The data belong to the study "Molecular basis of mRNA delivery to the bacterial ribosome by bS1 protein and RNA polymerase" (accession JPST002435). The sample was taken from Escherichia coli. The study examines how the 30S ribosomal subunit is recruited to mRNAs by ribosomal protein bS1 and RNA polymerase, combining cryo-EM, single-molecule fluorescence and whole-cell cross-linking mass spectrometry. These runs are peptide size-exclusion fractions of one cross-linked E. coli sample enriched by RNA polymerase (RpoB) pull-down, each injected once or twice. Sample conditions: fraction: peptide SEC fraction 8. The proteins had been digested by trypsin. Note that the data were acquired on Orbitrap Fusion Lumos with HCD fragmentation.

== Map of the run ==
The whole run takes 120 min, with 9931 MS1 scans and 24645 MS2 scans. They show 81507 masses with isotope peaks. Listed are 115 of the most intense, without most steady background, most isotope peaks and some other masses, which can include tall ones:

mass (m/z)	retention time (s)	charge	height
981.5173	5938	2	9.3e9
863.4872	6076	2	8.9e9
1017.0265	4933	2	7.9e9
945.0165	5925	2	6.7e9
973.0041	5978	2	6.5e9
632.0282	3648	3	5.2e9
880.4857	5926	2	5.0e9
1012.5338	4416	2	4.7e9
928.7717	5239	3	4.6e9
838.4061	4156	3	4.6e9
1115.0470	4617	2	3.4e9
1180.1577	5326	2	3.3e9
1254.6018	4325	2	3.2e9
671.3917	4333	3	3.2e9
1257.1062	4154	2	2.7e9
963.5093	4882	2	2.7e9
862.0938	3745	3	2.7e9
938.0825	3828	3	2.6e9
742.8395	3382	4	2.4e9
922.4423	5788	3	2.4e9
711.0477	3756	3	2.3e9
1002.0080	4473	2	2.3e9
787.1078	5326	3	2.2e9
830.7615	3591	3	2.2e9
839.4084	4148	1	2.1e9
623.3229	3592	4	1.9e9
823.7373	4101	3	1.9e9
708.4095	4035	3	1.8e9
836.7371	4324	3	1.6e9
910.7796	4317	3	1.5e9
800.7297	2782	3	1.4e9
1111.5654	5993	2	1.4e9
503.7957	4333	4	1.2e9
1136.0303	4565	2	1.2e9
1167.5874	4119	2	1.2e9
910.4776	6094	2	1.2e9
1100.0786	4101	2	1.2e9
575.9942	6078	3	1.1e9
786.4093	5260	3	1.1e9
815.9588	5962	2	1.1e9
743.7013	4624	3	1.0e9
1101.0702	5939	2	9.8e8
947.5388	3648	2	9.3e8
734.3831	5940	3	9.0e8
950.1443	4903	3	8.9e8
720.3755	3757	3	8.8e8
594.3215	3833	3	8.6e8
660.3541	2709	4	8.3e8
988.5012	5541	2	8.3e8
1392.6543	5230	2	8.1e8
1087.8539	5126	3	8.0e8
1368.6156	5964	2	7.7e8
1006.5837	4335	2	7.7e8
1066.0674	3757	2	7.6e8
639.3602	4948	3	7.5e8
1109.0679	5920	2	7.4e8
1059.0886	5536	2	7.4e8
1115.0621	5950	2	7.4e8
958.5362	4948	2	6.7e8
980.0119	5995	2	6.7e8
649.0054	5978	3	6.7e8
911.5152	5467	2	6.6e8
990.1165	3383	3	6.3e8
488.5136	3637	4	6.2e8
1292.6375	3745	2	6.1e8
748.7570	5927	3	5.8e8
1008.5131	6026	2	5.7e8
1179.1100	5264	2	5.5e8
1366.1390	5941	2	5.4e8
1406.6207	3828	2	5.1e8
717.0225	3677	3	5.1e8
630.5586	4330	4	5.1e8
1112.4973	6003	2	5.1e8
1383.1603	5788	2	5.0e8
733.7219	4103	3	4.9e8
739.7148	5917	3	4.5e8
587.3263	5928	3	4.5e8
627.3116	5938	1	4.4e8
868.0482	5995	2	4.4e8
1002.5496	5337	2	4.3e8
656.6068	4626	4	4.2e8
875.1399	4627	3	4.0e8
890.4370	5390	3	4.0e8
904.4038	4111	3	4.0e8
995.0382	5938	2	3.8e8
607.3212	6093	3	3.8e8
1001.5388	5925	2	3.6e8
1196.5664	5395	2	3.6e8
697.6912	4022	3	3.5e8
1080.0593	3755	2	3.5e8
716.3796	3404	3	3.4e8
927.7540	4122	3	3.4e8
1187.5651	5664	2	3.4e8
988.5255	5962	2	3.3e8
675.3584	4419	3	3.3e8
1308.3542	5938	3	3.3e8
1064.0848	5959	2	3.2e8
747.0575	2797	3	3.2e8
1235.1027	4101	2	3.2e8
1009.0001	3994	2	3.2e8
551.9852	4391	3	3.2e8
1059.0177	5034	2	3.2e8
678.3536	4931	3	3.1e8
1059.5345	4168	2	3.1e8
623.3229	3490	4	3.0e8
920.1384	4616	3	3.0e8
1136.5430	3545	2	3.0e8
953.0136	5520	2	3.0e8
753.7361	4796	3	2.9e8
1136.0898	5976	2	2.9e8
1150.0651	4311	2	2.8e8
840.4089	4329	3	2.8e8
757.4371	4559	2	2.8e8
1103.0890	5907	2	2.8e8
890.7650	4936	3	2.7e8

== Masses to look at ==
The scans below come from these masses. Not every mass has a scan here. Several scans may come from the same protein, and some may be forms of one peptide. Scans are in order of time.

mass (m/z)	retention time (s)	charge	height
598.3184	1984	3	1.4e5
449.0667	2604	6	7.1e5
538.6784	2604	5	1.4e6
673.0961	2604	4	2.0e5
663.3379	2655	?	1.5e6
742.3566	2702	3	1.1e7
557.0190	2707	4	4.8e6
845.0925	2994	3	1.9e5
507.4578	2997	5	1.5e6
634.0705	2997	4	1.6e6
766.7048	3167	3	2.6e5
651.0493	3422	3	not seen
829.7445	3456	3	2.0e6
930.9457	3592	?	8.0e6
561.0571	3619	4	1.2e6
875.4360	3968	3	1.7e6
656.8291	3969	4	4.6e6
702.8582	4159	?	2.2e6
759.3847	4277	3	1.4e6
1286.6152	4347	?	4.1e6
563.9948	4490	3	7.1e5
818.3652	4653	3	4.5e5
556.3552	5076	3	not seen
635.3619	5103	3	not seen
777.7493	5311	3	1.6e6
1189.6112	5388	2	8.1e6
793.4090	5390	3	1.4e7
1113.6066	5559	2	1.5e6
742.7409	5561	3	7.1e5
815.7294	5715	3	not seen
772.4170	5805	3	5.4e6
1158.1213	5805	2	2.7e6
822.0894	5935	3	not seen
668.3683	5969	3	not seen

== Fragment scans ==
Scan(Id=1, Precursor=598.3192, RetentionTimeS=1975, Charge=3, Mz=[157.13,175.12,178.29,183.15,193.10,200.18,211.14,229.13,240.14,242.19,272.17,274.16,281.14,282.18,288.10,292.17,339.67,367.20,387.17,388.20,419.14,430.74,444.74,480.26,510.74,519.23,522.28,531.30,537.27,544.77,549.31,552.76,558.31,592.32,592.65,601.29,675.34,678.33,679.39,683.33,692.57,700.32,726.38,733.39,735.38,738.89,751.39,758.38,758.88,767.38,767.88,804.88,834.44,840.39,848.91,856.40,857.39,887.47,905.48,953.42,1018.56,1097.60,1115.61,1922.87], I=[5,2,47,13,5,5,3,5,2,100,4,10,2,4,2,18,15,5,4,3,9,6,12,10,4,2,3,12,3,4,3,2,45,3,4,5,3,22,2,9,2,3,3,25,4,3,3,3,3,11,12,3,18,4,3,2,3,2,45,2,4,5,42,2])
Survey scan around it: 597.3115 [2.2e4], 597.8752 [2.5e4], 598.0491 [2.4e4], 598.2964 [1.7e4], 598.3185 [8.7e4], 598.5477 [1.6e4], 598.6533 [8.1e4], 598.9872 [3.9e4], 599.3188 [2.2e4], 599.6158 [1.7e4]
Fragment ions: -
Top hit: unknown

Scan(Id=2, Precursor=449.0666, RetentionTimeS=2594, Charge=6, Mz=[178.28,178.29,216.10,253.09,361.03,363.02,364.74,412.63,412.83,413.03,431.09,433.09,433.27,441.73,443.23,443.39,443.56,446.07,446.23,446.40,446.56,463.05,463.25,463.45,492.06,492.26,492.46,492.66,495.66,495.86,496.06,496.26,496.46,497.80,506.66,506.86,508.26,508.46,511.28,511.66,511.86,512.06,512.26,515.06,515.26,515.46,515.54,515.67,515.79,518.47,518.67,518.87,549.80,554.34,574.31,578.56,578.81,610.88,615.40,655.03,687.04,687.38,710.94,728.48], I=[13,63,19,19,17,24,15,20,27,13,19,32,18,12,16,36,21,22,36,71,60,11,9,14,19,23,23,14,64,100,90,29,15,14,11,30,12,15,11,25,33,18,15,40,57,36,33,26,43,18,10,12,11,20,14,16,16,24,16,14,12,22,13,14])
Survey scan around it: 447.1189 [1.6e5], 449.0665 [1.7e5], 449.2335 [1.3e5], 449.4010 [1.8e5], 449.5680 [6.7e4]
Fragment ions: 615.40 = y5 | 728.48 = y6 | 364.74 = y6++ | 433.27 = y7++ | 497.80 = y8++ | 554.34 = y9++ | 610.88 = y10++ | 710.94 = y12++ | 687.04 = y18+++ | 216.10 = b2 | 446.07 = prec-H2O^6 | 446.23 = prec-NH3^6 | 446.40 = prec-NH3^6 iso1 | 446.56 = prec-NH3^6 iso2 | 687.38 = y18+++ iso1
Top hit: TNYDHPSAMDHSLLLEHLQALKR [90%]

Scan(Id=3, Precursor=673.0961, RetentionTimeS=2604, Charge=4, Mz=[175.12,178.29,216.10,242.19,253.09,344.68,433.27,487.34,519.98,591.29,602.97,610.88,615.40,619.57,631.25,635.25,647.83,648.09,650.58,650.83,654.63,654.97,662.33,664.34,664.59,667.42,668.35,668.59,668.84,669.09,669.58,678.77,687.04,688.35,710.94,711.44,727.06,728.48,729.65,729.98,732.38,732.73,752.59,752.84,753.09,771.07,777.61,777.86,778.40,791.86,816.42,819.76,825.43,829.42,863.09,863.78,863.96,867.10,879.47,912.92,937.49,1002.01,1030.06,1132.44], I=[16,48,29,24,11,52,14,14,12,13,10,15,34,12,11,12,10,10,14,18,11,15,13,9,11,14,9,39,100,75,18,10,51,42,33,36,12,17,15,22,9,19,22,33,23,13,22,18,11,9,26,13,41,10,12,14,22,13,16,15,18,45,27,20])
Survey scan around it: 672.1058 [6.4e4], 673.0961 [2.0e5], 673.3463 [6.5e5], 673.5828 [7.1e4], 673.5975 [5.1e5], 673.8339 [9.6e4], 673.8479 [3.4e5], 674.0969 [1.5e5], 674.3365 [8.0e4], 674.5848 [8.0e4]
Same neutral mass as scan 2, in a different charge state and at about the same time. The peaks in common include scan 2's b2, y5, y6, y7++, y10++, y12++ and y18+++.
Fragment ions: 175.12 = y1 | 487.34 = y4 | 615.40 = y5 | 728.48 = y6 | 433.27 = y7++ | 610.88 = y10++ | 667.42 = y11++ | 710.94 = y12++ | 519.98 = y13+++ | 1030.06 = y18++ | 687.04 = y18+++ | 732.73 = y19+++ | 771.07 = y20+++ | 825.43 = y21+++ | 647.83 = y22++++ | 216.10 = b2 | 631.25 = b5 | 1132.44 = b10 | 635.25 = b11++ | 678.77 = b12++ | 791.86 = b14++ | 912.92 = b16++ | 654.63 = b17+++ | 668.59 = prec-H2O++++ | 668.84 = prec-NH3++++ | 242.19 = internal-LK | 253.09 = internal-DH | 648.09 = y22++++ iso1 | 654.97 = b17+++ iso1 | 669.09 = prec-NH3++++ iso1 | 711.44 = y12++ iso1
Top hit: TNYDHPSAMDHSLLLEHLQALKR [99%]

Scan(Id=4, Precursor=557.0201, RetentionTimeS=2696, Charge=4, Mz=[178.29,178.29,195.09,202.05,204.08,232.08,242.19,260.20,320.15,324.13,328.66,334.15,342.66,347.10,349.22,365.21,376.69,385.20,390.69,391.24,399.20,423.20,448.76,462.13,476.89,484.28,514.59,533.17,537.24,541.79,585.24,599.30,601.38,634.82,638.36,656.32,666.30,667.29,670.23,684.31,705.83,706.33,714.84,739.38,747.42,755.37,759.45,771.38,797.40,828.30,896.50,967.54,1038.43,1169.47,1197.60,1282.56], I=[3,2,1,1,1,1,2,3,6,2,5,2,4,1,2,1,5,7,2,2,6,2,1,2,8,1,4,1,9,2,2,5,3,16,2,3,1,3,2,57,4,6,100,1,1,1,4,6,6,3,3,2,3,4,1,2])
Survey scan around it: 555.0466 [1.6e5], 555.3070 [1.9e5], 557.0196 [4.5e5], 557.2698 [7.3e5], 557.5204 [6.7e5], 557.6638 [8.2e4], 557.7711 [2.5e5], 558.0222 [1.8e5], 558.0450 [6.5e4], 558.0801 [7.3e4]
Fragment ions: 260.20 = y2 | 391.24 = y3 | 601.38 = y5 | 759.45 = y7 | 896.50 = y8 | 448.76 = y8++ | 967.54 = y9 | 484.28 = y9++ | 541.79 = y10++ | 1197.60 = y11 | 599.30 = y11++ | 634.82 = y12++ | 714.84 = y13++ | 476.89 = y13+++ | 771.38 = y14++ | 514.59 = y14+++ | 195.09 = b2 | 324.13 = b3 | 423.20 = b4 | 537.24 = b5 | 684.31 = b6 | 342.66 = b6++ | 797.40 = b7 | 399.20 = b7++ | 242.19 = y2-H2O | 705.83 = y13-H2O++ | 706.33 = y13-NH3++ | 666.30 = b6-H2O | 667.29 = b6-NH3 | 334.15 = b6-NH3++ | 390.69 = b7-NH3++ | 656.32 = a6 | 204.08 = internal-C[Carbamidomethyl]A-CO | 232.08 = internal-C[Carbamidomethyl]A | 347.10 = internal-C[Carbamidomethyl]AD | 462.13 = internal-C[Carbamidomethyl]ADD
Top hit: GHEVNFIC[Carbamidomethyl]ADDAHGTPIMLK [99%]

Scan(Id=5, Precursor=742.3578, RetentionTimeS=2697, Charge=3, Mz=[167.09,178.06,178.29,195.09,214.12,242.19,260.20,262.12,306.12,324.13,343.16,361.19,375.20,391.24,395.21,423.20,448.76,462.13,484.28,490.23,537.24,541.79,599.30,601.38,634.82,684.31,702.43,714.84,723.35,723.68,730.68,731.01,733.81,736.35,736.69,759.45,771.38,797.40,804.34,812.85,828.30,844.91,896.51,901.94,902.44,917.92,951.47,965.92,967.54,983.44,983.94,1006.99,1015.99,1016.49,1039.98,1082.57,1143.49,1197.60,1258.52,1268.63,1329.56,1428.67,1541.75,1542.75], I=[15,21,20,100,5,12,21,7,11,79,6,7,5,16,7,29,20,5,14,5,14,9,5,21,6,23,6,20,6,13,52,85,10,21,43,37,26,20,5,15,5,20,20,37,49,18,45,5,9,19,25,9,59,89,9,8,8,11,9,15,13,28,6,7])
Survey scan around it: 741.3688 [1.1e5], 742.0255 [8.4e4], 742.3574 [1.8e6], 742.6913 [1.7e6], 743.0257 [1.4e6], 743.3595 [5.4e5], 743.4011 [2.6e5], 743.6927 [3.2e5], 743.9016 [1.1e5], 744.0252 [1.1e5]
Same neutral mass as scan 4, in a different charge state and at about the same time. Recurring here: scan 4's y9, y9++, y10++, y11, y11++, y12++, y13++ and y14++.
Fragment ions: 260.20 = y2 | 391.24 = y3 | 601.38 = y5 | 702.43 = y6 | 759.45 = y7 | 896.51 = y8 | 448.76 = y8++ | 967.54 = y9 | 484.28 = y9++ | 1082.57 = y10 | 541.79 = y10++ | 1197.60 = y11 | 599.30 = y11++ | 1268.63 = y12 | 634.82 = y12++ | 1428.67 = y13 | 714.84 = y13++ | 1541.75 = y14 | 771.38 = y14++ | 844.91 = y15++ | 901.94 = y16++ | 951.47 = y17++ | 1015.99 = y18++ | 723.35 = y19+++ | 195.09 = b2 | 324.13 = b3 | 423.20 = b4 | 537.24 = b5 | 684.31 = b6 | 797.40 = b7 | 1143.49 = b10 | 1258.52 = b11 | 1329.56 = b12 | 733.81 = b13++ | 812.85 = b15++ | 917.92 = b17++ | 983.44 = b18++ | 1039.98 = b19++ | 242.19 = y2-H2O | 1006.99 = y18-H2O++ | 306.12 = b3-H2O | 804.34 = b15-NH3++ | 167.09 = a2 | 395.21 = a4 | 736.35 = prec-H2O+++ | 736.69 = prec-NH3+++ | 214.12 = internal-VN | 262.12 = internal-NF | 343.16 = internal-EVN | 361.19 = internal-VNF | 375.20 = internal-NFI | 462.13 = internal-C[Carbamidomethyl]ADD | 490.23 = internal-EVNF | 723.68 = y19+++ iso1 | 902.44 = y16++ iso1 | 983.94 = b18++ iso1 | 1016.49 = y18++ iso1 | 1542.75 = y14 iso1
Top hit: GHEVNFIC[Carbamidomethyl]ADDAHGTPIMLK [99%]

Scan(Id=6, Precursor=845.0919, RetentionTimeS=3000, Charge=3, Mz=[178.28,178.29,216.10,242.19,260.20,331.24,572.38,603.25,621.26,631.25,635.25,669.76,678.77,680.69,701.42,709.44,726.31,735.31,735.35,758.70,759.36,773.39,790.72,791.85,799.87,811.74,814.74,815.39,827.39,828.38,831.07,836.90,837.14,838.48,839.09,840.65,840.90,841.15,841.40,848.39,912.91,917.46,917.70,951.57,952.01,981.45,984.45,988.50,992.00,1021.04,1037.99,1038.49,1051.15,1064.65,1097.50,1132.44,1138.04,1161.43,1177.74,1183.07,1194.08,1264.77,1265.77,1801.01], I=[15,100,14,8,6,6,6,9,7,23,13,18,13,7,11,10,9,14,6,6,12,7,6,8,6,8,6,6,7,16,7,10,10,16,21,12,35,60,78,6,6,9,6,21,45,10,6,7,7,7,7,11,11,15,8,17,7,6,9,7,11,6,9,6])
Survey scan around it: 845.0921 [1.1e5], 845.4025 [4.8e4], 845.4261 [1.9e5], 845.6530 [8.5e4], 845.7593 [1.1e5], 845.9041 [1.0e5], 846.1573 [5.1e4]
Against scan 3, the neutral mass is about 156.10 Da lighter. Shared peaks include that scan's b2, b5, b10, b11++, b12++, b14++ and b16++. Shifted by that mass, divided by the ion's charge: scan 3's y4 to 331.24 (y3 here), y6 to 572.38 (y5 here), y18++ to 952.01 (y17++ here), y21+++ to 773.39 (y20+++ here).
Fragment ions: 260.20 = y2 | 331.24 = y3 | 572.38 = y5 | 709.44 = y6 | 838.48 = y7 | 951.57 = y8 | 1064.65 = y9 | 1177.74 = y10 | 1264.77 = y11 | 701.42 = y12++ | 952.01 = y17++ | 773.39 = y20+++ | 216.10 = b2 | 631.25 = b5 | 1132.44 = b10 | 635.25 = b11++ | 678.77 = b12++ | 735.31 = b13++ | 791.85 = b14++ | 848.39 = b15++ | 912.91 = b16++ | 981.45 = b17++ | 1037.99 = b18++ | 1194.08 = b21++ | 242.19 = y2-H2O | 669.76 = b12-H2O++ | 726.31 = b13-H2O++ | 603.25 = a5 | 839.09 = prec-H2O+++ | 1038.49 = b18++ iso1 | 1265.77 = y11 iso1
Top hit: TNYDHPSAMDHSLLLEHLQALK [99%]

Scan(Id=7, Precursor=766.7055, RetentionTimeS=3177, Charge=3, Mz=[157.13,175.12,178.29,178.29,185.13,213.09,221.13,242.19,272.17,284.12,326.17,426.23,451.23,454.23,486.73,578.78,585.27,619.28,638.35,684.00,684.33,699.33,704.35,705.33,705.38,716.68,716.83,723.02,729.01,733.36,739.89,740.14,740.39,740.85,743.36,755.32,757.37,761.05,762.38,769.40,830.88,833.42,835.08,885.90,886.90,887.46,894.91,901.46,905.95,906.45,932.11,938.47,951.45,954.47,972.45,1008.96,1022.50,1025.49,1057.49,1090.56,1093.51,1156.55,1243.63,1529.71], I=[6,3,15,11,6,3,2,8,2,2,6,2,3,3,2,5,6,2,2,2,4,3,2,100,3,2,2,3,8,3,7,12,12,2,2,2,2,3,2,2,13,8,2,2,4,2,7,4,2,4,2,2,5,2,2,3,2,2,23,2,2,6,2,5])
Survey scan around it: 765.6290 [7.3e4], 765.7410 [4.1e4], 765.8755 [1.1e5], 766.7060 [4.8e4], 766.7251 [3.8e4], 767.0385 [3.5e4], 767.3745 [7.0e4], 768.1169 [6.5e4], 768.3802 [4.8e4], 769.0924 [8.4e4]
Fragment ions: 972.45 = y8 | 486.73 = y8++ | 1156.55 = y10 | 578.78 = y10++ | 716.83 = y12++ | 1529.71 = y13 | 830.88 = y14++ | 894.91 = y15++ | 951.45 = y16++ | 1008.96 = y17++ | 1057.49 = y18++ | 705.33 = y18+++ | 729.01 = y19+++ | 185.13 = b2 | 638.35 = b6 | 769.40 = b7 | 242.19 = y2-H2O | 885.90 = y15-H2O++ | 1025.49 = y18-CH4SO++ | 157.13 = a2 | 284.12 = internal-APD | 326.17 = internal-PDL | 454.23 = internal-PDLQ | 585.27 = internal-PDLQM
Top hit: IAPDLQMPFEPSHENM[Oxidation]ANLK [90%]

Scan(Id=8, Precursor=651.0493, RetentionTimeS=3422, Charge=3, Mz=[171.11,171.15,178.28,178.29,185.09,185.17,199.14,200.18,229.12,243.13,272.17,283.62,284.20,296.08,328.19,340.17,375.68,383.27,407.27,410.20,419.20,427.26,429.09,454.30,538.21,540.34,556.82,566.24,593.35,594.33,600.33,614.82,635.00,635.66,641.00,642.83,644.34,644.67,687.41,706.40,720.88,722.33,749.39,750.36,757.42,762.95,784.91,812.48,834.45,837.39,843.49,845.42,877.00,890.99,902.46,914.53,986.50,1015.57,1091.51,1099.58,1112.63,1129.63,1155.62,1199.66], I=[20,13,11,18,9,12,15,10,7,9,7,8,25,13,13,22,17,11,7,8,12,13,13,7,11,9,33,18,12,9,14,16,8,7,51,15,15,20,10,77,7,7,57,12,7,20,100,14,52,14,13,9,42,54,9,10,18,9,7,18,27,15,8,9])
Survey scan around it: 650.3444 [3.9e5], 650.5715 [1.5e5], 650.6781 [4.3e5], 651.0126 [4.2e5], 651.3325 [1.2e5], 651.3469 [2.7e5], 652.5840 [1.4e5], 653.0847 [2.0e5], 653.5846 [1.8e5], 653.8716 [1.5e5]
Fragment ions: 600.33 = y5 | 1129.63 = y10 | 706.40 = y13++ | 762.95 = y14++ | 812.48 = y15++ | 877.00 = y16++ | 199.14 = b2 | 328.19 = b3 | 427.26 = b4 | 540.34 = b5 | 171.15 = a2
Top hit: VVEVIPGKPYVGLELPNK [90%]

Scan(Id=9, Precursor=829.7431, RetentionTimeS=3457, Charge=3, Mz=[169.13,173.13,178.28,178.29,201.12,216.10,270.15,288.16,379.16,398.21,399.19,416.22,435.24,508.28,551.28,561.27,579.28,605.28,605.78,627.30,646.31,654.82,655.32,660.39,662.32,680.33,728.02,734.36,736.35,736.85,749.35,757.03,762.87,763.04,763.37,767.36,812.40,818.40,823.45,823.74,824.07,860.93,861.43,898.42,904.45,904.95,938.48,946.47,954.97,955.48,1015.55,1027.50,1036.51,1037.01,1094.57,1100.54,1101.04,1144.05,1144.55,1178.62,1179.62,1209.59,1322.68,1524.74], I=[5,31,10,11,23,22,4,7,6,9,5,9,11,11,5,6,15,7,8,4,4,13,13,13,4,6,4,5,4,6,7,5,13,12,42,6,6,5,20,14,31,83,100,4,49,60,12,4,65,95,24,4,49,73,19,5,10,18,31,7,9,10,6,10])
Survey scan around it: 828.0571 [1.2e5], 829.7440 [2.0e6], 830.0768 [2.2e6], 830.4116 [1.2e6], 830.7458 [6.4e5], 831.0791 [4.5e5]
Fragment ions: 435.24 = y3 | 660.39 = y5 | 823.45 = y6 | 938.48 = y7 | 1094.57 = y9 | 1209.59 = y10 | 1322.68 = y11 | 1524.74 = y13 | 762.87 = y13++ | 812.40 = y14++ | 860.93 = y15++ | 904.45 = y16++ | 954.97 = y17++ | 1036.51 = y18++ | 1100.54 = y19++ | 1144.05 = y20++ | 763.04 = y20+++ | 201.12 = b2 | 288.16 = b3 | 416.22 = b4 | 579.28 = b5 | 680.33 = b6 | 767.36 = b7 | 1027.50 = y18-H2O++ | 270.15 = b3-H2O | 398.21 = b4-H2O | 399.19 = b4-NH3 | 561.27 = b5-H2O | 662.32 = b6-H2O | 749.35 = b7-H2O | 173.13 = a2 | 551.28 = a5 | 823.74 = prec-H2O+++ | 824.07 = prec-NH3+++ | 216.10 = internal-SQ | 379.16 = internal-SQY | 627.30 = internal-PVSDLD | 861.43 = y15++ iso1 | 904.95 = y16++ iso1 | 955.48 = y17++ iso1 | 1037.01 = y18++ iso1 | 1101.04 = y19++ iso1 | 1144.55 = y20++ iso1
Top hit: SLSQYTSPVSDLDGVDYPKPYR [99%]

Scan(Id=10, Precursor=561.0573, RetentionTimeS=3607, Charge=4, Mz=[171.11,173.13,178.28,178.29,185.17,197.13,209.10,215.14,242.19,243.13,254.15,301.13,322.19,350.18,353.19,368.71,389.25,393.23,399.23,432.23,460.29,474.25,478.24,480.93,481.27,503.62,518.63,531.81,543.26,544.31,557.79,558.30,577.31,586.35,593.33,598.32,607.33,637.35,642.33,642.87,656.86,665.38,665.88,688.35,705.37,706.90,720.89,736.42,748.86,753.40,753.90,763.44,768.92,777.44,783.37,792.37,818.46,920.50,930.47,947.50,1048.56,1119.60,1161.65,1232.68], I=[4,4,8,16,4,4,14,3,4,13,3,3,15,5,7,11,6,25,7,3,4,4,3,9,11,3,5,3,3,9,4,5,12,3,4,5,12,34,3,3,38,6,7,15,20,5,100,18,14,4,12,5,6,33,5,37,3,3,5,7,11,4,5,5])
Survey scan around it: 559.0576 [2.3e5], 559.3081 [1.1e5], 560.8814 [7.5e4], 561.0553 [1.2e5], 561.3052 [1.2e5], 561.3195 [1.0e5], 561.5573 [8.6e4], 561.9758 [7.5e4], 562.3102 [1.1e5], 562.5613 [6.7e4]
Fragment ions: 389.25 = y3 | 577.31 = y5 | 688.35 = y6 | 753.40 = y14++ | 209.10 = b2 | 322.19 = b3 | 393.23 = b4 | 637.35 = b6 | 736.42 = b7 | 368.71 = b7++ | 557.79 = b11++ | 607.33 = b12++ | 656.86 = b13++ | 720.89 = b14++ | 480.93 = b14+++ | 777.44 = b15++ | 518.63 = b15+++ | 598.32 = b12-H2O++ | 768.92 = b15-NH3++ | 197.13 = internal-VP | 215.14 = internal-LT | 254.15 = internal-VPG | 478.24 = internal-PGHSV | 481.27 = b14+++ iso1
Top hit: AHLAPFVPGHSVVQIE[Dehydrated]GMLTR [90%]

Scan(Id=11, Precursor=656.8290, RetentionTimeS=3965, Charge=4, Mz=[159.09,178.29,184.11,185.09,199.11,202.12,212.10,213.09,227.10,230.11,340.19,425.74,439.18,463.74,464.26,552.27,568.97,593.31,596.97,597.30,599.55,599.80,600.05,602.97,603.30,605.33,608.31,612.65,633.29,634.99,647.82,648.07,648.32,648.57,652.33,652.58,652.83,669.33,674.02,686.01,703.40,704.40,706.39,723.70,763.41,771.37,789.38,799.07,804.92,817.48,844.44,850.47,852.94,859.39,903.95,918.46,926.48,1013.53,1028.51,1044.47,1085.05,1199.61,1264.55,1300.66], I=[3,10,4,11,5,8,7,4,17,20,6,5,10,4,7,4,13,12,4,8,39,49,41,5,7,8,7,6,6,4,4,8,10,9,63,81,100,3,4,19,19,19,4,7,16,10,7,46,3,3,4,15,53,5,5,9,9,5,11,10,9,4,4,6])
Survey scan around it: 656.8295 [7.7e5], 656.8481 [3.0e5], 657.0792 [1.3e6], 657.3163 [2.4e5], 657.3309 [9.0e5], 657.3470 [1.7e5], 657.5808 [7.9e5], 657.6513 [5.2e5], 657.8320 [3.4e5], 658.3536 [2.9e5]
Fragment ions: 703.40 = y6 | 850.47 = y7 | 425.74 = y7++ | 1013.53 = y8 | 1199.61 = y9 | 1300.66 = y10 | 852.94 = y14++ | 568.97 = y14+++ | 918.46 = y15++ | 612.65 = y15+++ | 1028.51 = y17++ | 686.01 = y17+++ | 1085.05 = y18++ | 723.70 = y18+++ | 799.07 = y20+++ | 599.55 = y20++++ | 230.11 = b2 | 789.38 = b7 | 212.10 = b2-H2O | 213.09 = b2-NH3 | 439.18 = b4-NH3 | 552.27 = b5-NH3 | 608.31 = b6-H2O | 771.37 = b7-H2O | 202.12 = a2 | 652.33 = prec-H2O++++ | 652.58 = prec-NH3++++ | 199.11 = internal-TP | 227.10 = internal-PE | 340.19 = internal-PEI | 159.09 = immonium W | 599.80 = y20++++ iso1 | 600.05 = y20++++ iso2 | 652.83 = prec-NH3++++ iso1
Top hit: QTPEIGYMPGHLTWYFGEELKK [90%]

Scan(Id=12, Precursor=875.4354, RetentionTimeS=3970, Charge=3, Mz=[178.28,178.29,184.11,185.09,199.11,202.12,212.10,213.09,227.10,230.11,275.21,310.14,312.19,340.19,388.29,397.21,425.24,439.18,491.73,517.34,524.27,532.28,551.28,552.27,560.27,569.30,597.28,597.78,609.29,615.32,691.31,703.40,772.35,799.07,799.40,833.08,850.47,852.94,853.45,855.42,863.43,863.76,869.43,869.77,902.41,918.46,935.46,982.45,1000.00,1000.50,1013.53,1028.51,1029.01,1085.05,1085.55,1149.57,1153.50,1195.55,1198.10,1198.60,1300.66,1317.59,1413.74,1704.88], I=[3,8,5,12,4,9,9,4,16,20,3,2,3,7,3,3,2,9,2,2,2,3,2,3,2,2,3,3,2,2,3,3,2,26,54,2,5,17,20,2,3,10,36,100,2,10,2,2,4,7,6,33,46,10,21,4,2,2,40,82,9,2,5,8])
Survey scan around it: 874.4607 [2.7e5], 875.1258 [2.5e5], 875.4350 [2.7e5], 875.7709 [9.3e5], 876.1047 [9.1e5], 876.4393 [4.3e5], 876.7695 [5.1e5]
The same neutral mass as scan 11, in a different charge state and at about the same time. Shared peaks include scan 11's y7, y8, y10, y14++, y15++, y17++, y18++ and y20+++.
Fragment ions: 275.21 = y2 | 388.29 = y3 | 517.34 = y4 | 703.40 = y6 | 850.47 = y7 | 1013.53 = y8 | 1300.66 = y10 | 1413.74 = y11 | 1704.88 = y14 | 852.94 = y14++ | 918.46 = y15++ | 1000.00 = y16++ | 1028.51 = y17++ | 1085.05 = y18++ | 1149.57 = y19++ | 1198.10 = y20++ | 799.07 = y20+++ | 230.11 = b2 | 569.30 = b5 | 212.10 = b2-H2O | 213.09 = b2-NH3 | 310.14 = b3-NH3 | 439.18 = b4-NH3 | 551.28 = b5-H2O | 552.27 = b5-NH3 | 609.29 = b6-NH3 | 772.35 = b7-NH3 | 902.41 = b8-H2O | 597.28 = b11-H2O++ | 202.12 = a2 | 869.43 = prec-H2O+++ | 869.77 = prec-NH3+++ | 199.11 = internal-TP | 227.10 = internal-PE | 340.19 = internal-PEI | 397.21 = internal-PEIG | 560.27 = internal-PEIGY | 691.31 = internal-PEIGYM | 597.78 = b11-H2O++ iso1 | 799.40 = y20+++ iso1 | 853.45 = y14++ iso1 | 1000.50 = y16++ iso1 | 1029.01 = y17++ iso1 | 1085.55 = y18++ iso1 | 1198.60 = y20++ iso1
Top hit: QTPEIGYMPGHLTWYFGEELKK [99%]

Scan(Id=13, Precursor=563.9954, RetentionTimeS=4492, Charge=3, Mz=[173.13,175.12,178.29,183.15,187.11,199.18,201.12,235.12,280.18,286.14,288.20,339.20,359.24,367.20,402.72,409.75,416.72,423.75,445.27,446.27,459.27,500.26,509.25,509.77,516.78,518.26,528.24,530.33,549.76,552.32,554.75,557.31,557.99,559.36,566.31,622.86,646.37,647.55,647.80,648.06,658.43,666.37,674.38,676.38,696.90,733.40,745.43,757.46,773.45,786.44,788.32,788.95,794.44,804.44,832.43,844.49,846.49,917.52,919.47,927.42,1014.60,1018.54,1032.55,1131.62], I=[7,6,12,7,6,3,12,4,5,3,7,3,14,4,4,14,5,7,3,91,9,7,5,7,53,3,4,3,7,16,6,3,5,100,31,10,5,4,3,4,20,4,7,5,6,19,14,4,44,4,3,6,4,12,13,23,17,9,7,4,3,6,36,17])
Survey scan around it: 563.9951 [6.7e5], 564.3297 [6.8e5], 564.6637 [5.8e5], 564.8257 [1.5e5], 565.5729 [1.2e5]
Fragment ions: 175.12 = y1 | 288.20 = y2 | 359.24 = y3 | 446.27 = y4 | 559.36 = y5 | 280.18 = y5++ | 658.43 = y6 | 773.45 = y7 | 844.49 = y8 | 1014.60 = y10 | 696.90 = y13++ | 745.43 = y14++ | 788.95 = y15++ | 201.12 = b2 | 676.38 = b6 | 733.40 = b7 | 367.20 = b7++ | 846.49 = b8 | 423.75 = b8++ | 917.52 = b9 | 459.27 = b9++ | 1032.55 = b10 | 516.78 = b10++ | 1131.62 = b11 | 566.31 = b11++ | 622.86 = b12++ | 666.37 = b13++ | 557.31 = b11-H2O++ | 173.13 = a2 | 557.99 = prec-H2O+++ | 235.12 = internal-PH | 286.14 = internal-ADV | 646.37 = internal-PHQLGL
Top hit: ISPHQLGLADVLSALR [99%]

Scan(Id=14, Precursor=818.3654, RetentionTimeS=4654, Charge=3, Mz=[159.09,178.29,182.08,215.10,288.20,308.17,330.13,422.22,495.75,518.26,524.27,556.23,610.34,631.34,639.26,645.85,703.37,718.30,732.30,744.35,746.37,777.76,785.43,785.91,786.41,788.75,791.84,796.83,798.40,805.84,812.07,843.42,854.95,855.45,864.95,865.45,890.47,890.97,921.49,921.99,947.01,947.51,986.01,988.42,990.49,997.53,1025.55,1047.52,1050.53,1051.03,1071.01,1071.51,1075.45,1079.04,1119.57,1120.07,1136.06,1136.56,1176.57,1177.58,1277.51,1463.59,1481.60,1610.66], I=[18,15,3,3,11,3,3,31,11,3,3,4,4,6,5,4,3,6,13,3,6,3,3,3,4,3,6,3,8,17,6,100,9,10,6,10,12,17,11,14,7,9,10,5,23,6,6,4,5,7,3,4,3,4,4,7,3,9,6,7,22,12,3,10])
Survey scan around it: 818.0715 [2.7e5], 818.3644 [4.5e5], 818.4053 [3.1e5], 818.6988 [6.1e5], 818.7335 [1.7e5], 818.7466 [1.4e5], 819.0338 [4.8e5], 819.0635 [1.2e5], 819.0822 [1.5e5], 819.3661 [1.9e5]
Fragment ions: 288.20 = y2 | 518.26 = y4 | 631.34 = y5 | 746.37 = y6 | 843.42 = y7 | 422.22 = y7++ | 990.49 = y8 | 495.75 = y8++ | 1176.57 = y9 | 308.17 = b3 | 744.35 = b6 | 988.42 = b8 | 1075.45 = b9 | 1277.51 = b11 | 639.26 = b11++ | 1463.59 = b12 | 732.30 = b12++ | 1610.66 = b13 | 805.84 = b13++ | 796.83 = b13-H2O++ | 556.23 = internal-PDLDD | 159.09 = immonium W | 1177.58 = y9 iso1
Top hit: AVHYLC[Carbamidomethyl]DESSDWFPDLDDIR [99%]

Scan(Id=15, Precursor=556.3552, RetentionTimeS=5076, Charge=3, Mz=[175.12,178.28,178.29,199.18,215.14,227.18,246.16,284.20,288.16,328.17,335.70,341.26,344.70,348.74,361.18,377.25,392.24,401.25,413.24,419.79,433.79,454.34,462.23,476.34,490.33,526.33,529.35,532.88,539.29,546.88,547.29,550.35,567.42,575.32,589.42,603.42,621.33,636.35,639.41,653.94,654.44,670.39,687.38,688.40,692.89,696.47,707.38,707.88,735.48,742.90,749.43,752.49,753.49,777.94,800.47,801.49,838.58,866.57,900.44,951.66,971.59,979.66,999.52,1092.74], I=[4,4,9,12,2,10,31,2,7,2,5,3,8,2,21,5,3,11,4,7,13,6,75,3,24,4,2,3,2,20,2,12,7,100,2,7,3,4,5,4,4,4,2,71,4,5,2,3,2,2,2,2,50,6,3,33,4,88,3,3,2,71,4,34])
Fragment ions: 175.12 = y1 | 246.16 = y2 | 361.18 = y3 | 462.23 = y4 | 575.32 = y5 | 288.16 = y5++ | 688.40 = y6 | 344.70 = y6++ | 801.49 = y7 | 401.25 = y7++ | 971.59 = y9 | 341.26 = b3 | 454.34 = b4 | 567.42 = b5 | 696.47 = b6 | 348.74 = b6++ | 753.49 = b7 | 377.25 = b7++ | 866.57 = b8 | 433.79 = b8++ | 979.66 = b9 | 490.33 = b9++ | 1092.74 = b10 | 546.88 = b10++ | 603.42 = b11++ | 653.94 = b12++ | 670.39 = y6-H2O | 335.70 = y6-H2O++ | 392.24 = y7-H2O++ | 735.48 = b7-H2O | 838.58 = a8 | 951.66 = a9 | 550.35 = prec-H2O+++ | 199.18 = internal-II-CO | 215.14 = internal-LT | 227.18 = internal-II | 284.20 = internal-GIL | 413.24 = internal-ILEG | 654.44 = b12++ iso1
Top hit: KVIILEGILLLTDAR [99%]

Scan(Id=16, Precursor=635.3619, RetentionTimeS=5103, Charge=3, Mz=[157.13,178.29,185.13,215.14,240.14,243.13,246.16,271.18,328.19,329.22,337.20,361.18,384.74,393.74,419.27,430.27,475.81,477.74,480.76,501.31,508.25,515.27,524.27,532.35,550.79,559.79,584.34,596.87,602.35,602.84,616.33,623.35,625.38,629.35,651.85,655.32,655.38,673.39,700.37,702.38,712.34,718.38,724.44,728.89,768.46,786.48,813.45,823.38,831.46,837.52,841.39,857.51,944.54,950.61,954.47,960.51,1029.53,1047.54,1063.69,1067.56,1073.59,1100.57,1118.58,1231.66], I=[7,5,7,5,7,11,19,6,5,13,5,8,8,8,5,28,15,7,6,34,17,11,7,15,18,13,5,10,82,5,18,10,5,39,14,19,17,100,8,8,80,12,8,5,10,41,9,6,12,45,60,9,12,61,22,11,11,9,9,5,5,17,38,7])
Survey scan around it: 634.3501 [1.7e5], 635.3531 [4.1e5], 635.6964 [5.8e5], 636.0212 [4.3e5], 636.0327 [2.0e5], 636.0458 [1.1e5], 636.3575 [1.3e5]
Fragment ions: 246.16 = y2 | 361.18 = y3 | 508.25 = y4 | 655.32 = y5 | 712.34 = y6 | 841.39 = y7 | 954.47 = y8 | 477.74 = y8++ | 1067.56 = y9 | 724.44 = b8 | 837.52 = b9 | 419.27 = b9++ | 950.61 = b10 | 475.81 = b10++ | 1063.69 = b11 | 532.35 = b11++ | 596.87 = b12++ | 625.38 = b13++ | 823.38 = y7-H2O | 215.14 = internal-IT | 243.13 = internal-LE
Top hit: AGGITKPVLLLEGFFDAR [99%]

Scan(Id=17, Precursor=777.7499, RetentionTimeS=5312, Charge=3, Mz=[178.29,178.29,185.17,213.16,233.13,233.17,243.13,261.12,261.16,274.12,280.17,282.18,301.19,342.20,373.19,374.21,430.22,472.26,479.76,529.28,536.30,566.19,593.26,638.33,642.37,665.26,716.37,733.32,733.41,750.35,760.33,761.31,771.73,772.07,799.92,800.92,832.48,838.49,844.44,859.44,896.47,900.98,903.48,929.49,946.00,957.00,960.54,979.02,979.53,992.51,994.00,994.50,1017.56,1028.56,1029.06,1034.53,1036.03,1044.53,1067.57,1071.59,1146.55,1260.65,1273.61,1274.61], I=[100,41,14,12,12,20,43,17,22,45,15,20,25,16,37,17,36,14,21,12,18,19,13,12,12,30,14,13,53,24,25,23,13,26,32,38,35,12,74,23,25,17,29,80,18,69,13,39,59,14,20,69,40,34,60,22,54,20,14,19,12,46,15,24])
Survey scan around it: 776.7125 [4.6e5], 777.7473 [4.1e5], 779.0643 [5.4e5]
Fragment ions: 733.41 = y7 | 832.48 = y8 | 960.54 = y9 | 1017.56 = y10 | 1260.65 = y12 | 859.44 = b7 | 1071.59 = b9 | 472.26 = y9-NH3++ | 979.02 = y18-NH3++ | 1029.06 = y19-H2O++ | 772.07 = prec-NH3+++ | 979.53 = y18-NH3++ iso1
Top hit: QQTILQM[Oxidation]VIDQGQVSVTDLAK [90%]

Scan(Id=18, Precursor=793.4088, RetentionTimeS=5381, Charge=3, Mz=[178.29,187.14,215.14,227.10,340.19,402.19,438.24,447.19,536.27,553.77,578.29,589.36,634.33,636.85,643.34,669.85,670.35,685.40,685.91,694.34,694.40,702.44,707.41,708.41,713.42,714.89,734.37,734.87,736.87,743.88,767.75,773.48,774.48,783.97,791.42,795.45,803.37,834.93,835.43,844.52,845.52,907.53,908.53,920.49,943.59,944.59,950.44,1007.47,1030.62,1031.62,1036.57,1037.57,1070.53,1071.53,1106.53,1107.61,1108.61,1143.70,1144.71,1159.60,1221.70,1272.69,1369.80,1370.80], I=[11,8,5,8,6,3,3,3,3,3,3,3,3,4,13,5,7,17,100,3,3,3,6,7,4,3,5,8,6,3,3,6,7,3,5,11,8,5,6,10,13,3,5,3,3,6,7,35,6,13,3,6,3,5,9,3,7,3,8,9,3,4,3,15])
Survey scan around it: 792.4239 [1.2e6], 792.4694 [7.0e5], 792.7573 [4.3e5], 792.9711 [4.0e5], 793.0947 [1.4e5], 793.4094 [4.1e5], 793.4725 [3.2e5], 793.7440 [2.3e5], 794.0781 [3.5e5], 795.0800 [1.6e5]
Fragment ions: 643.34 = y5 | 803.37 = y6 | 402.19 = y6++ | 950.44 = y7 | 1007.47 = y8 | 1106.53 = y9 | 553.77 = y9++ | 713.42 = b7 | 1159.60 = b11 | 1272.69 = b12
Top hit: VATITLNPAYDLVGFC[Carbamidomethyl]PEIER [90%]

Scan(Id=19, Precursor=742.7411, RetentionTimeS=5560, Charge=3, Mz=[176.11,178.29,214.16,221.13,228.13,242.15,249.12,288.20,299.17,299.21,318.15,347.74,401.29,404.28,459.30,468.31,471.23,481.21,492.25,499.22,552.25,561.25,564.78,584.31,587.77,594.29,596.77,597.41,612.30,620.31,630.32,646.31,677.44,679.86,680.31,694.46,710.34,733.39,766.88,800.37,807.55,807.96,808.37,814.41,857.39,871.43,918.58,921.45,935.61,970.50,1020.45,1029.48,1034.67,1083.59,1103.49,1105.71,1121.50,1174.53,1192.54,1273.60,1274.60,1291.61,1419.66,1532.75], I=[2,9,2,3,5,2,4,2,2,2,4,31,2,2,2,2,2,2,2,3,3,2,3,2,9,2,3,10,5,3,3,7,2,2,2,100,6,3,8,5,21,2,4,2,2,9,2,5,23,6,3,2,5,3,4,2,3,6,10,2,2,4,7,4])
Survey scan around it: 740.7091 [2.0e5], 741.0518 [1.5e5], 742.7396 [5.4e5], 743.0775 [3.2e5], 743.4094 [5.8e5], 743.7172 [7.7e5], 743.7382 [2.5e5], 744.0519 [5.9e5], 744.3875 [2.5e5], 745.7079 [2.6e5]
Fragment ions: 288.20 = y2 | 401.29 = y3 | 597.41 = y5 | 299.21 = y5++ | 694.46 = y6 | 347.74 = y6++ | 807.55 = y7 | 404.28 = y7++ | 935.61 = y8 | 468.31 = y8++ | 1034.67 = y9 | 1105.71 = y10 | 807.96 = y15++ | 249.12 = b2 | 499.22 = b4 | 612.30 = b5 | 800.37 = b7 | 857.39 = b8 | 1020.45 = b9 | 1121.50 = b10 | 1192.54 = b11 | 1291.61 = b12 | 1419.66 = b13 | 1532.75 = b14 | 677.44 = y6-NH3 | 918.58 = y8-NH3 | 318.15 = b3-H2O | 481.21 = b4-H2O | 594.29 = b5-H2O | 1103.49 = b10-H2O | 1174.53 = b11-H2O | 1273.60 = b12-H2O | 221.13 = a2 | 471.23 = a4 | 584.31 = a5 | 214.16 = internal-QL-CO | 228.13 = internal-VQ | 242.15 = internal-QL | 299.17 = internal-AVQ | 1274.60 = b12-H2O iso1
Top hit: FTSYIGMGYTAVQLPPVILR [99%]
Probably co-isolated: ATANAAFGNAASVLVGDFIYTR, charge 3, m/z 743.72; its peaks: 814.41 = y6 | 871.43 = y7 | 970.50 = y8 | 1083.59 = y9

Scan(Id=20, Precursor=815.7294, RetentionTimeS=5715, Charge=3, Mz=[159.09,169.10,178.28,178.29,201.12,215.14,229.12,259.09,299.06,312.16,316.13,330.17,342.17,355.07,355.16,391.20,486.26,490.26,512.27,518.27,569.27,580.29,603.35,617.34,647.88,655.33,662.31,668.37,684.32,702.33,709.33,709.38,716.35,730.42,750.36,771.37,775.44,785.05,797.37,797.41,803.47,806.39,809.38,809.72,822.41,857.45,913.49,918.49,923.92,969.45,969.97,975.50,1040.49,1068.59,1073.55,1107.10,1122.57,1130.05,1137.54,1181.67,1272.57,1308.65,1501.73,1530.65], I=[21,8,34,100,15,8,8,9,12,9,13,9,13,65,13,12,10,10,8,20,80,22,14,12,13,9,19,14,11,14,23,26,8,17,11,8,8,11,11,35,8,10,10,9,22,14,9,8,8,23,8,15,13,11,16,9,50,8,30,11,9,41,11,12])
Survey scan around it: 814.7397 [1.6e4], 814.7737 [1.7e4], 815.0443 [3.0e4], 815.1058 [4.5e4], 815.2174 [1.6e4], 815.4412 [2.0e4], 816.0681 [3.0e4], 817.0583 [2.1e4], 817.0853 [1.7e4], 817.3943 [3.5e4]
Fragment ions: 580.29 = y5 | 709.33 = y6 | 822.41 = y7 | 969.45 = y8 | 1040.49 = y9 | 1137.54 = y10 | 569.27 = y10++ | 662.31 = y11++ | 229.12 = b2 | 975.50 = b8 | 1122.57 = b9 | 1308.65 = b10 | 1073.55 = y10-CH4SO | 201.12 = a2 | 809.72 = prec-H2O+++ | 316.13 = internal-PAM[Oxidation] | 159.09 = immonium W
Top hit: DIVYFHSLFWPAM[Oxidation]LEGSNFR [90%]

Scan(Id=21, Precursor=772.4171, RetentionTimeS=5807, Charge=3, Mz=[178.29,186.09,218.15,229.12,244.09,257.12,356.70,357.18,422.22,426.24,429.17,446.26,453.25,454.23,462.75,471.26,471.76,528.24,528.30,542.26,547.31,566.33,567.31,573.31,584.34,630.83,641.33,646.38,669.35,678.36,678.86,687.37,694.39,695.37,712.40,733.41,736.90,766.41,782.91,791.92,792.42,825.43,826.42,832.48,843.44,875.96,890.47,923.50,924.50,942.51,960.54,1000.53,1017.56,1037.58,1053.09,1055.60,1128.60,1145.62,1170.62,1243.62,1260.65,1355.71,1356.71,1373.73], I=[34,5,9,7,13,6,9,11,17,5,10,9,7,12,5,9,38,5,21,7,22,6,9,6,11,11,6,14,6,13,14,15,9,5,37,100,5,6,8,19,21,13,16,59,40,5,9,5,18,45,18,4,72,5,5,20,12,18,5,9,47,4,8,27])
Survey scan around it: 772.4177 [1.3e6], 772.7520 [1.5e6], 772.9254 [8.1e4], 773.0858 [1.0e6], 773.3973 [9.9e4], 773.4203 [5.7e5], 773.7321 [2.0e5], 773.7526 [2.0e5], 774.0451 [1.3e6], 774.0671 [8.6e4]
Relative to scan 17, the neutral mass is about 16.00 Da lighter. Recurring here: that scan's y7, y8, y9, y10 and y12. Moved by the same mass: that scan's b7 to 843.44, b9 to 1055.60.
Fragment ions: 218.15 = y2 | 446.26 = y4 | 547.31 = y5 | 646.38 = y6 | 733.41 = y7 | 832.48 = y8 | 960.54 = y9 | 1017.56 = y10 | 1145.62 = y11 | 573.31 = y11++ | 1260.65 = y12 | 630.83 = y12++ | 1373.73 = y13 | 687.37 = y13++ | 736.90 = y14++ | 257.12 = b2 | 471.26 = b4 | 584.34 = b5 | 712.40 = b6 | 843.44 = b7 | 942.51 = b8 | 1055.60 = b9 | 1170.62 = b10 | 1355.71 = b12 | 1000.53 = y10-NH3 | 1128.60 = y11-NH3 | 1243.62 = y12-NH3 | 1356.71 = y13-NH3 | 678.86 = y13-NH3++ | 453.25 = b4-H2O | 454.23 = b4-NH3 | 566.33 = b5-H2O | 567.31 = b5-NH3 | 694.39 = b6-H2O | 695.37 = b6-NH3 | 825.43 = b7-H2O | 826.42 = b7-NH3 | 924.50 = b8-H2O | 1037.58 = b9-H2O | 766.41 = prec-H2O+++ | 186.09 = internal-QG | 229.12 = internal-ID | 244.09 = internal-DQ | 357.18 = internal-IDQ | 429.17 = internal-DQGQ
Top hit: QQTILQMVIDQGQVSVTDLAK [99%]

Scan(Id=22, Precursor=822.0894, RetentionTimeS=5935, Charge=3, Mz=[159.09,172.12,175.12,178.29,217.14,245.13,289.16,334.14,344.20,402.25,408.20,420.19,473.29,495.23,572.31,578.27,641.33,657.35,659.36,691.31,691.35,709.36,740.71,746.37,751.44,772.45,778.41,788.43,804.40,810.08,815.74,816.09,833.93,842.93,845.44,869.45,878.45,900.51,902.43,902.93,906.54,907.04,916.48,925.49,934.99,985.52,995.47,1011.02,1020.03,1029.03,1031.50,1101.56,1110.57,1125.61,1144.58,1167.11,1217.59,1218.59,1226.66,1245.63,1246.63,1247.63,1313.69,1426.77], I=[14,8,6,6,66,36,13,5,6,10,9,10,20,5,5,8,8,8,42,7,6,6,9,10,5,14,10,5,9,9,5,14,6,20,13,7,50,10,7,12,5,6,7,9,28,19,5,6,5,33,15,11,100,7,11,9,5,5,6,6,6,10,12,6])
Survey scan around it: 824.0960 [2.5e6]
Fragment ions: 420.19 = y3 | 788.43 = y7 | 925.49 = y8 | 1125.61 = y10 | 1226.66 = y11 | 1313.69 = y12 | 657.35 = y12++ | 1426.77 = y13 | 778.41 = y14++ | 842.93 = y15++ | 878.45 = y16++ | 934.99 = y17++ | 985.52 = y18++ | 1029.03 = y19++ | 1110.57 = y20++ | 740.71 = y20+++ | 1167.11 = y21++ | 245.13 = b2 | 408.20 = b3 | 495.23 = b4 | 709.36 = b6 | 833.93 = y15-H2O++ | 869.45 = y16-H2O++ | 1020.03 = y19-H2O++ | 1101.56 = y20-H2O++ | 578.27 = b5-H2O | 691.35 = b6-H2O | 217.14 = a2 | 816.09 = prec-H2O+++
Top hit: MIYSTLAEELSTTVHALALHTY [99%]

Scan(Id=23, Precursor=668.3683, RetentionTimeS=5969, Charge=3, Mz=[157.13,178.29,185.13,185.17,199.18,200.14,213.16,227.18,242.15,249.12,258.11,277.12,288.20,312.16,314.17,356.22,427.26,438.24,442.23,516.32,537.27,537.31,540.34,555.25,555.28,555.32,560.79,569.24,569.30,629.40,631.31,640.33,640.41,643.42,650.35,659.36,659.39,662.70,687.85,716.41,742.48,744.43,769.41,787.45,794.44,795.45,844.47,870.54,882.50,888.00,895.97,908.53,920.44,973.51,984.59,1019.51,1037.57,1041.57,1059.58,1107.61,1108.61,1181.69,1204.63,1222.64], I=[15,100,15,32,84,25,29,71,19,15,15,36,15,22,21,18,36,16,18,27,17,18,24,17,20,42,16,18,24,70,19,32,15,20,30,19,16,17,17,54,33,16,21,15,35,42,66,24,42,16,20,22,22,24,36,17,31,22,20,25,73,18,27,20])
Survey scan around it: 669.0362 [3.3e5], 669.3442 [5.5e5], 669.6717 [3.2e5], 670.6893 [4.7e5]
Fragment ions: 288.20 = y2 | 516.32 = y4 | 629.40 = y5 | 742.48 = y6 | 870.54 = y7 | 984.59 = y8 | 895.97 = y15++ | 213.16 = b2 | 920.44 = b8 | 1019.51 = b9 | 185.17 = a2 | 662.70 = prec-NH3+++
Top hit: VLSE[Methyl]SDFQVNQLLDILR [55%]; VLSESD[Methyl]FQVNQLLDILR [25%]; anything else [20%]

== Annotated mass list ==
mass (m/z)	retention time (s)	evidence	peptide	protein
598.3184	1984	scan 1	unknown	-
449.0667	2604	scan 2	TNYDHPSAMDHSLLLEHLQALKR	udk
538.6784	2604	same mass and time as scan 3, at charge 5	TNYDHPSAMDHSLLLEHLQALKR	udk
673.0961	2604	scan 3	TNYDHPSAMDHSLLLEHLQALKR	udk
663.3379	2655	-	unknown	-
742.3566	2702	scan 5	GHEVNFIC[Carbamidomethyl]ADDAHGTPIMLK	metG
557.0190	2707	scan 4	GHEVNFIC[Carbamidomethyl]ADDAHGTPIMLK	metG
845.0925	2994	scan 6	TNYDHPSAMDHSLLLEHLQALK	udk
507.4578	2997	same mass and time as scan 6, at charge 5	TNYDHPSAMDHSLLLEHLQALK	udk
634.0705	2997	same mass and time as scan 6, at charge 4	TNYDHPSAMDHSLLLEHLQALK	udk
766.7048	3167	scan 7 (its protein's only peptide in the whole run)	IAPDLQMPFEPSHENM[Oxidation]ANLK	ppnN (rests on one peptide)
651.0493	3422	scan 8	VVEVIPGKPYVGLELPNK	ftsK
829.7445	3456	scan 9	SLSQYTSPVSDLDGVDYPKPYR	hchA
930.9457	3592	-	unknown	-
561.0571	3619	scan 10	AHLAPFVPGHSVVQIE[Dehydrated]GMLTR	gcvP
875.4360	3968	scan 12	QTPEIGYMPGHLTWYFGEELKK	hchA
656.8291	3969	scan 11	QTPEIGYMPGHLTWYFGEELKK	hchA
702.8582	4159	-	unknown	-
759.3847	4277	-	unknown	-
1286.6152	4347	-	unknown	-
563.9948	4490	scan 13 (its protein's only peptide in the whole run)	ISPHQLGLADVLSALR	hybD (rests on one peptide)
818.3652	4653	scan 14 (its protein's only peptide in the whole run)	AVHYLC[Carbamidomethyl]DESSDWFPDLDDIR	alaA (rests on one peptide)
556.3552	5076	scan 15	KVIILEGILLLTDAR	udk
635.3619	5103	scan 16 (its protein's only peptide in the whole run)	AGGITKPVLLLEGFFDAR	alr (rests on one peptide)
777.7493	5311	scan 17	QQTILQM[Oxidation]VIDQGQVSVTDLAK	yciT
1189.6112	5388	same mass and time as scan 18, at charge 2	VATITLNPAYDLVGFC[Carbamidomethyl]PEIER	fruK
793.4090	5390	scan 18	VATITLNPAYDLVGFC[Carbamidomethyl]PEIER	fruK
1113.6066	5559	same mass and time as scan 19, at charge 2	FTSYIGMGYTAVQLPPVILR	gcvP
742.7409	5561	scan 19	FTSYIGMGYTAVQLPPVILR	gcvP
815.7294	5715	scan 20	DIVYFHSLFWPAM[Oxidation]LEGSNFR	metG
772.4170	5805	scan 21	QQTILQMVIDQGQVSVTDLAK	yciT
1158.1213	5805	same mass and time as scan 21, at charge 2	QQTILQMVIDQGQVSVTDLAK	yciT
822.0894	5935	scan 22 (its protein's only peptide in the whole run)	MIYSTLAEELSTTVHALALHTY	bolA (rests on one peptide)
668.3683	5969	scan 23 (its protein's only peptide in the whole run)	VLSE[Methyl]SDFQVNQLLDILR (site uncertain)	yajQ (rests on one peptide)

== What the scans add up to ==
- Scans 2, 3, 6 and 15: 3 peptides of Uridine kinase (udk, P0A8F6). These scans cover residues 64-86 and 113-127 of its 213 residues.
- Scans 4, 5 and 20: 2 peptides of Methionine--tRNA ligase (metG, P00959). These scans cover residues 43-62 and 297-316 of its 677 residues.
- Scans 9, 11 and 12: 2 peptides of Protein/nucleic acid deglycase HchA (hchA, Q8XB78). These scans cover residues 25-46 and 216-237 of its 283 residues.
- Scans 10 and 19: 2 peptides of Glycine dehydrogenase (decarboxylating) (gcvP, P33195). These scans cover residues 81-100 and 728-748 of its 957 residues.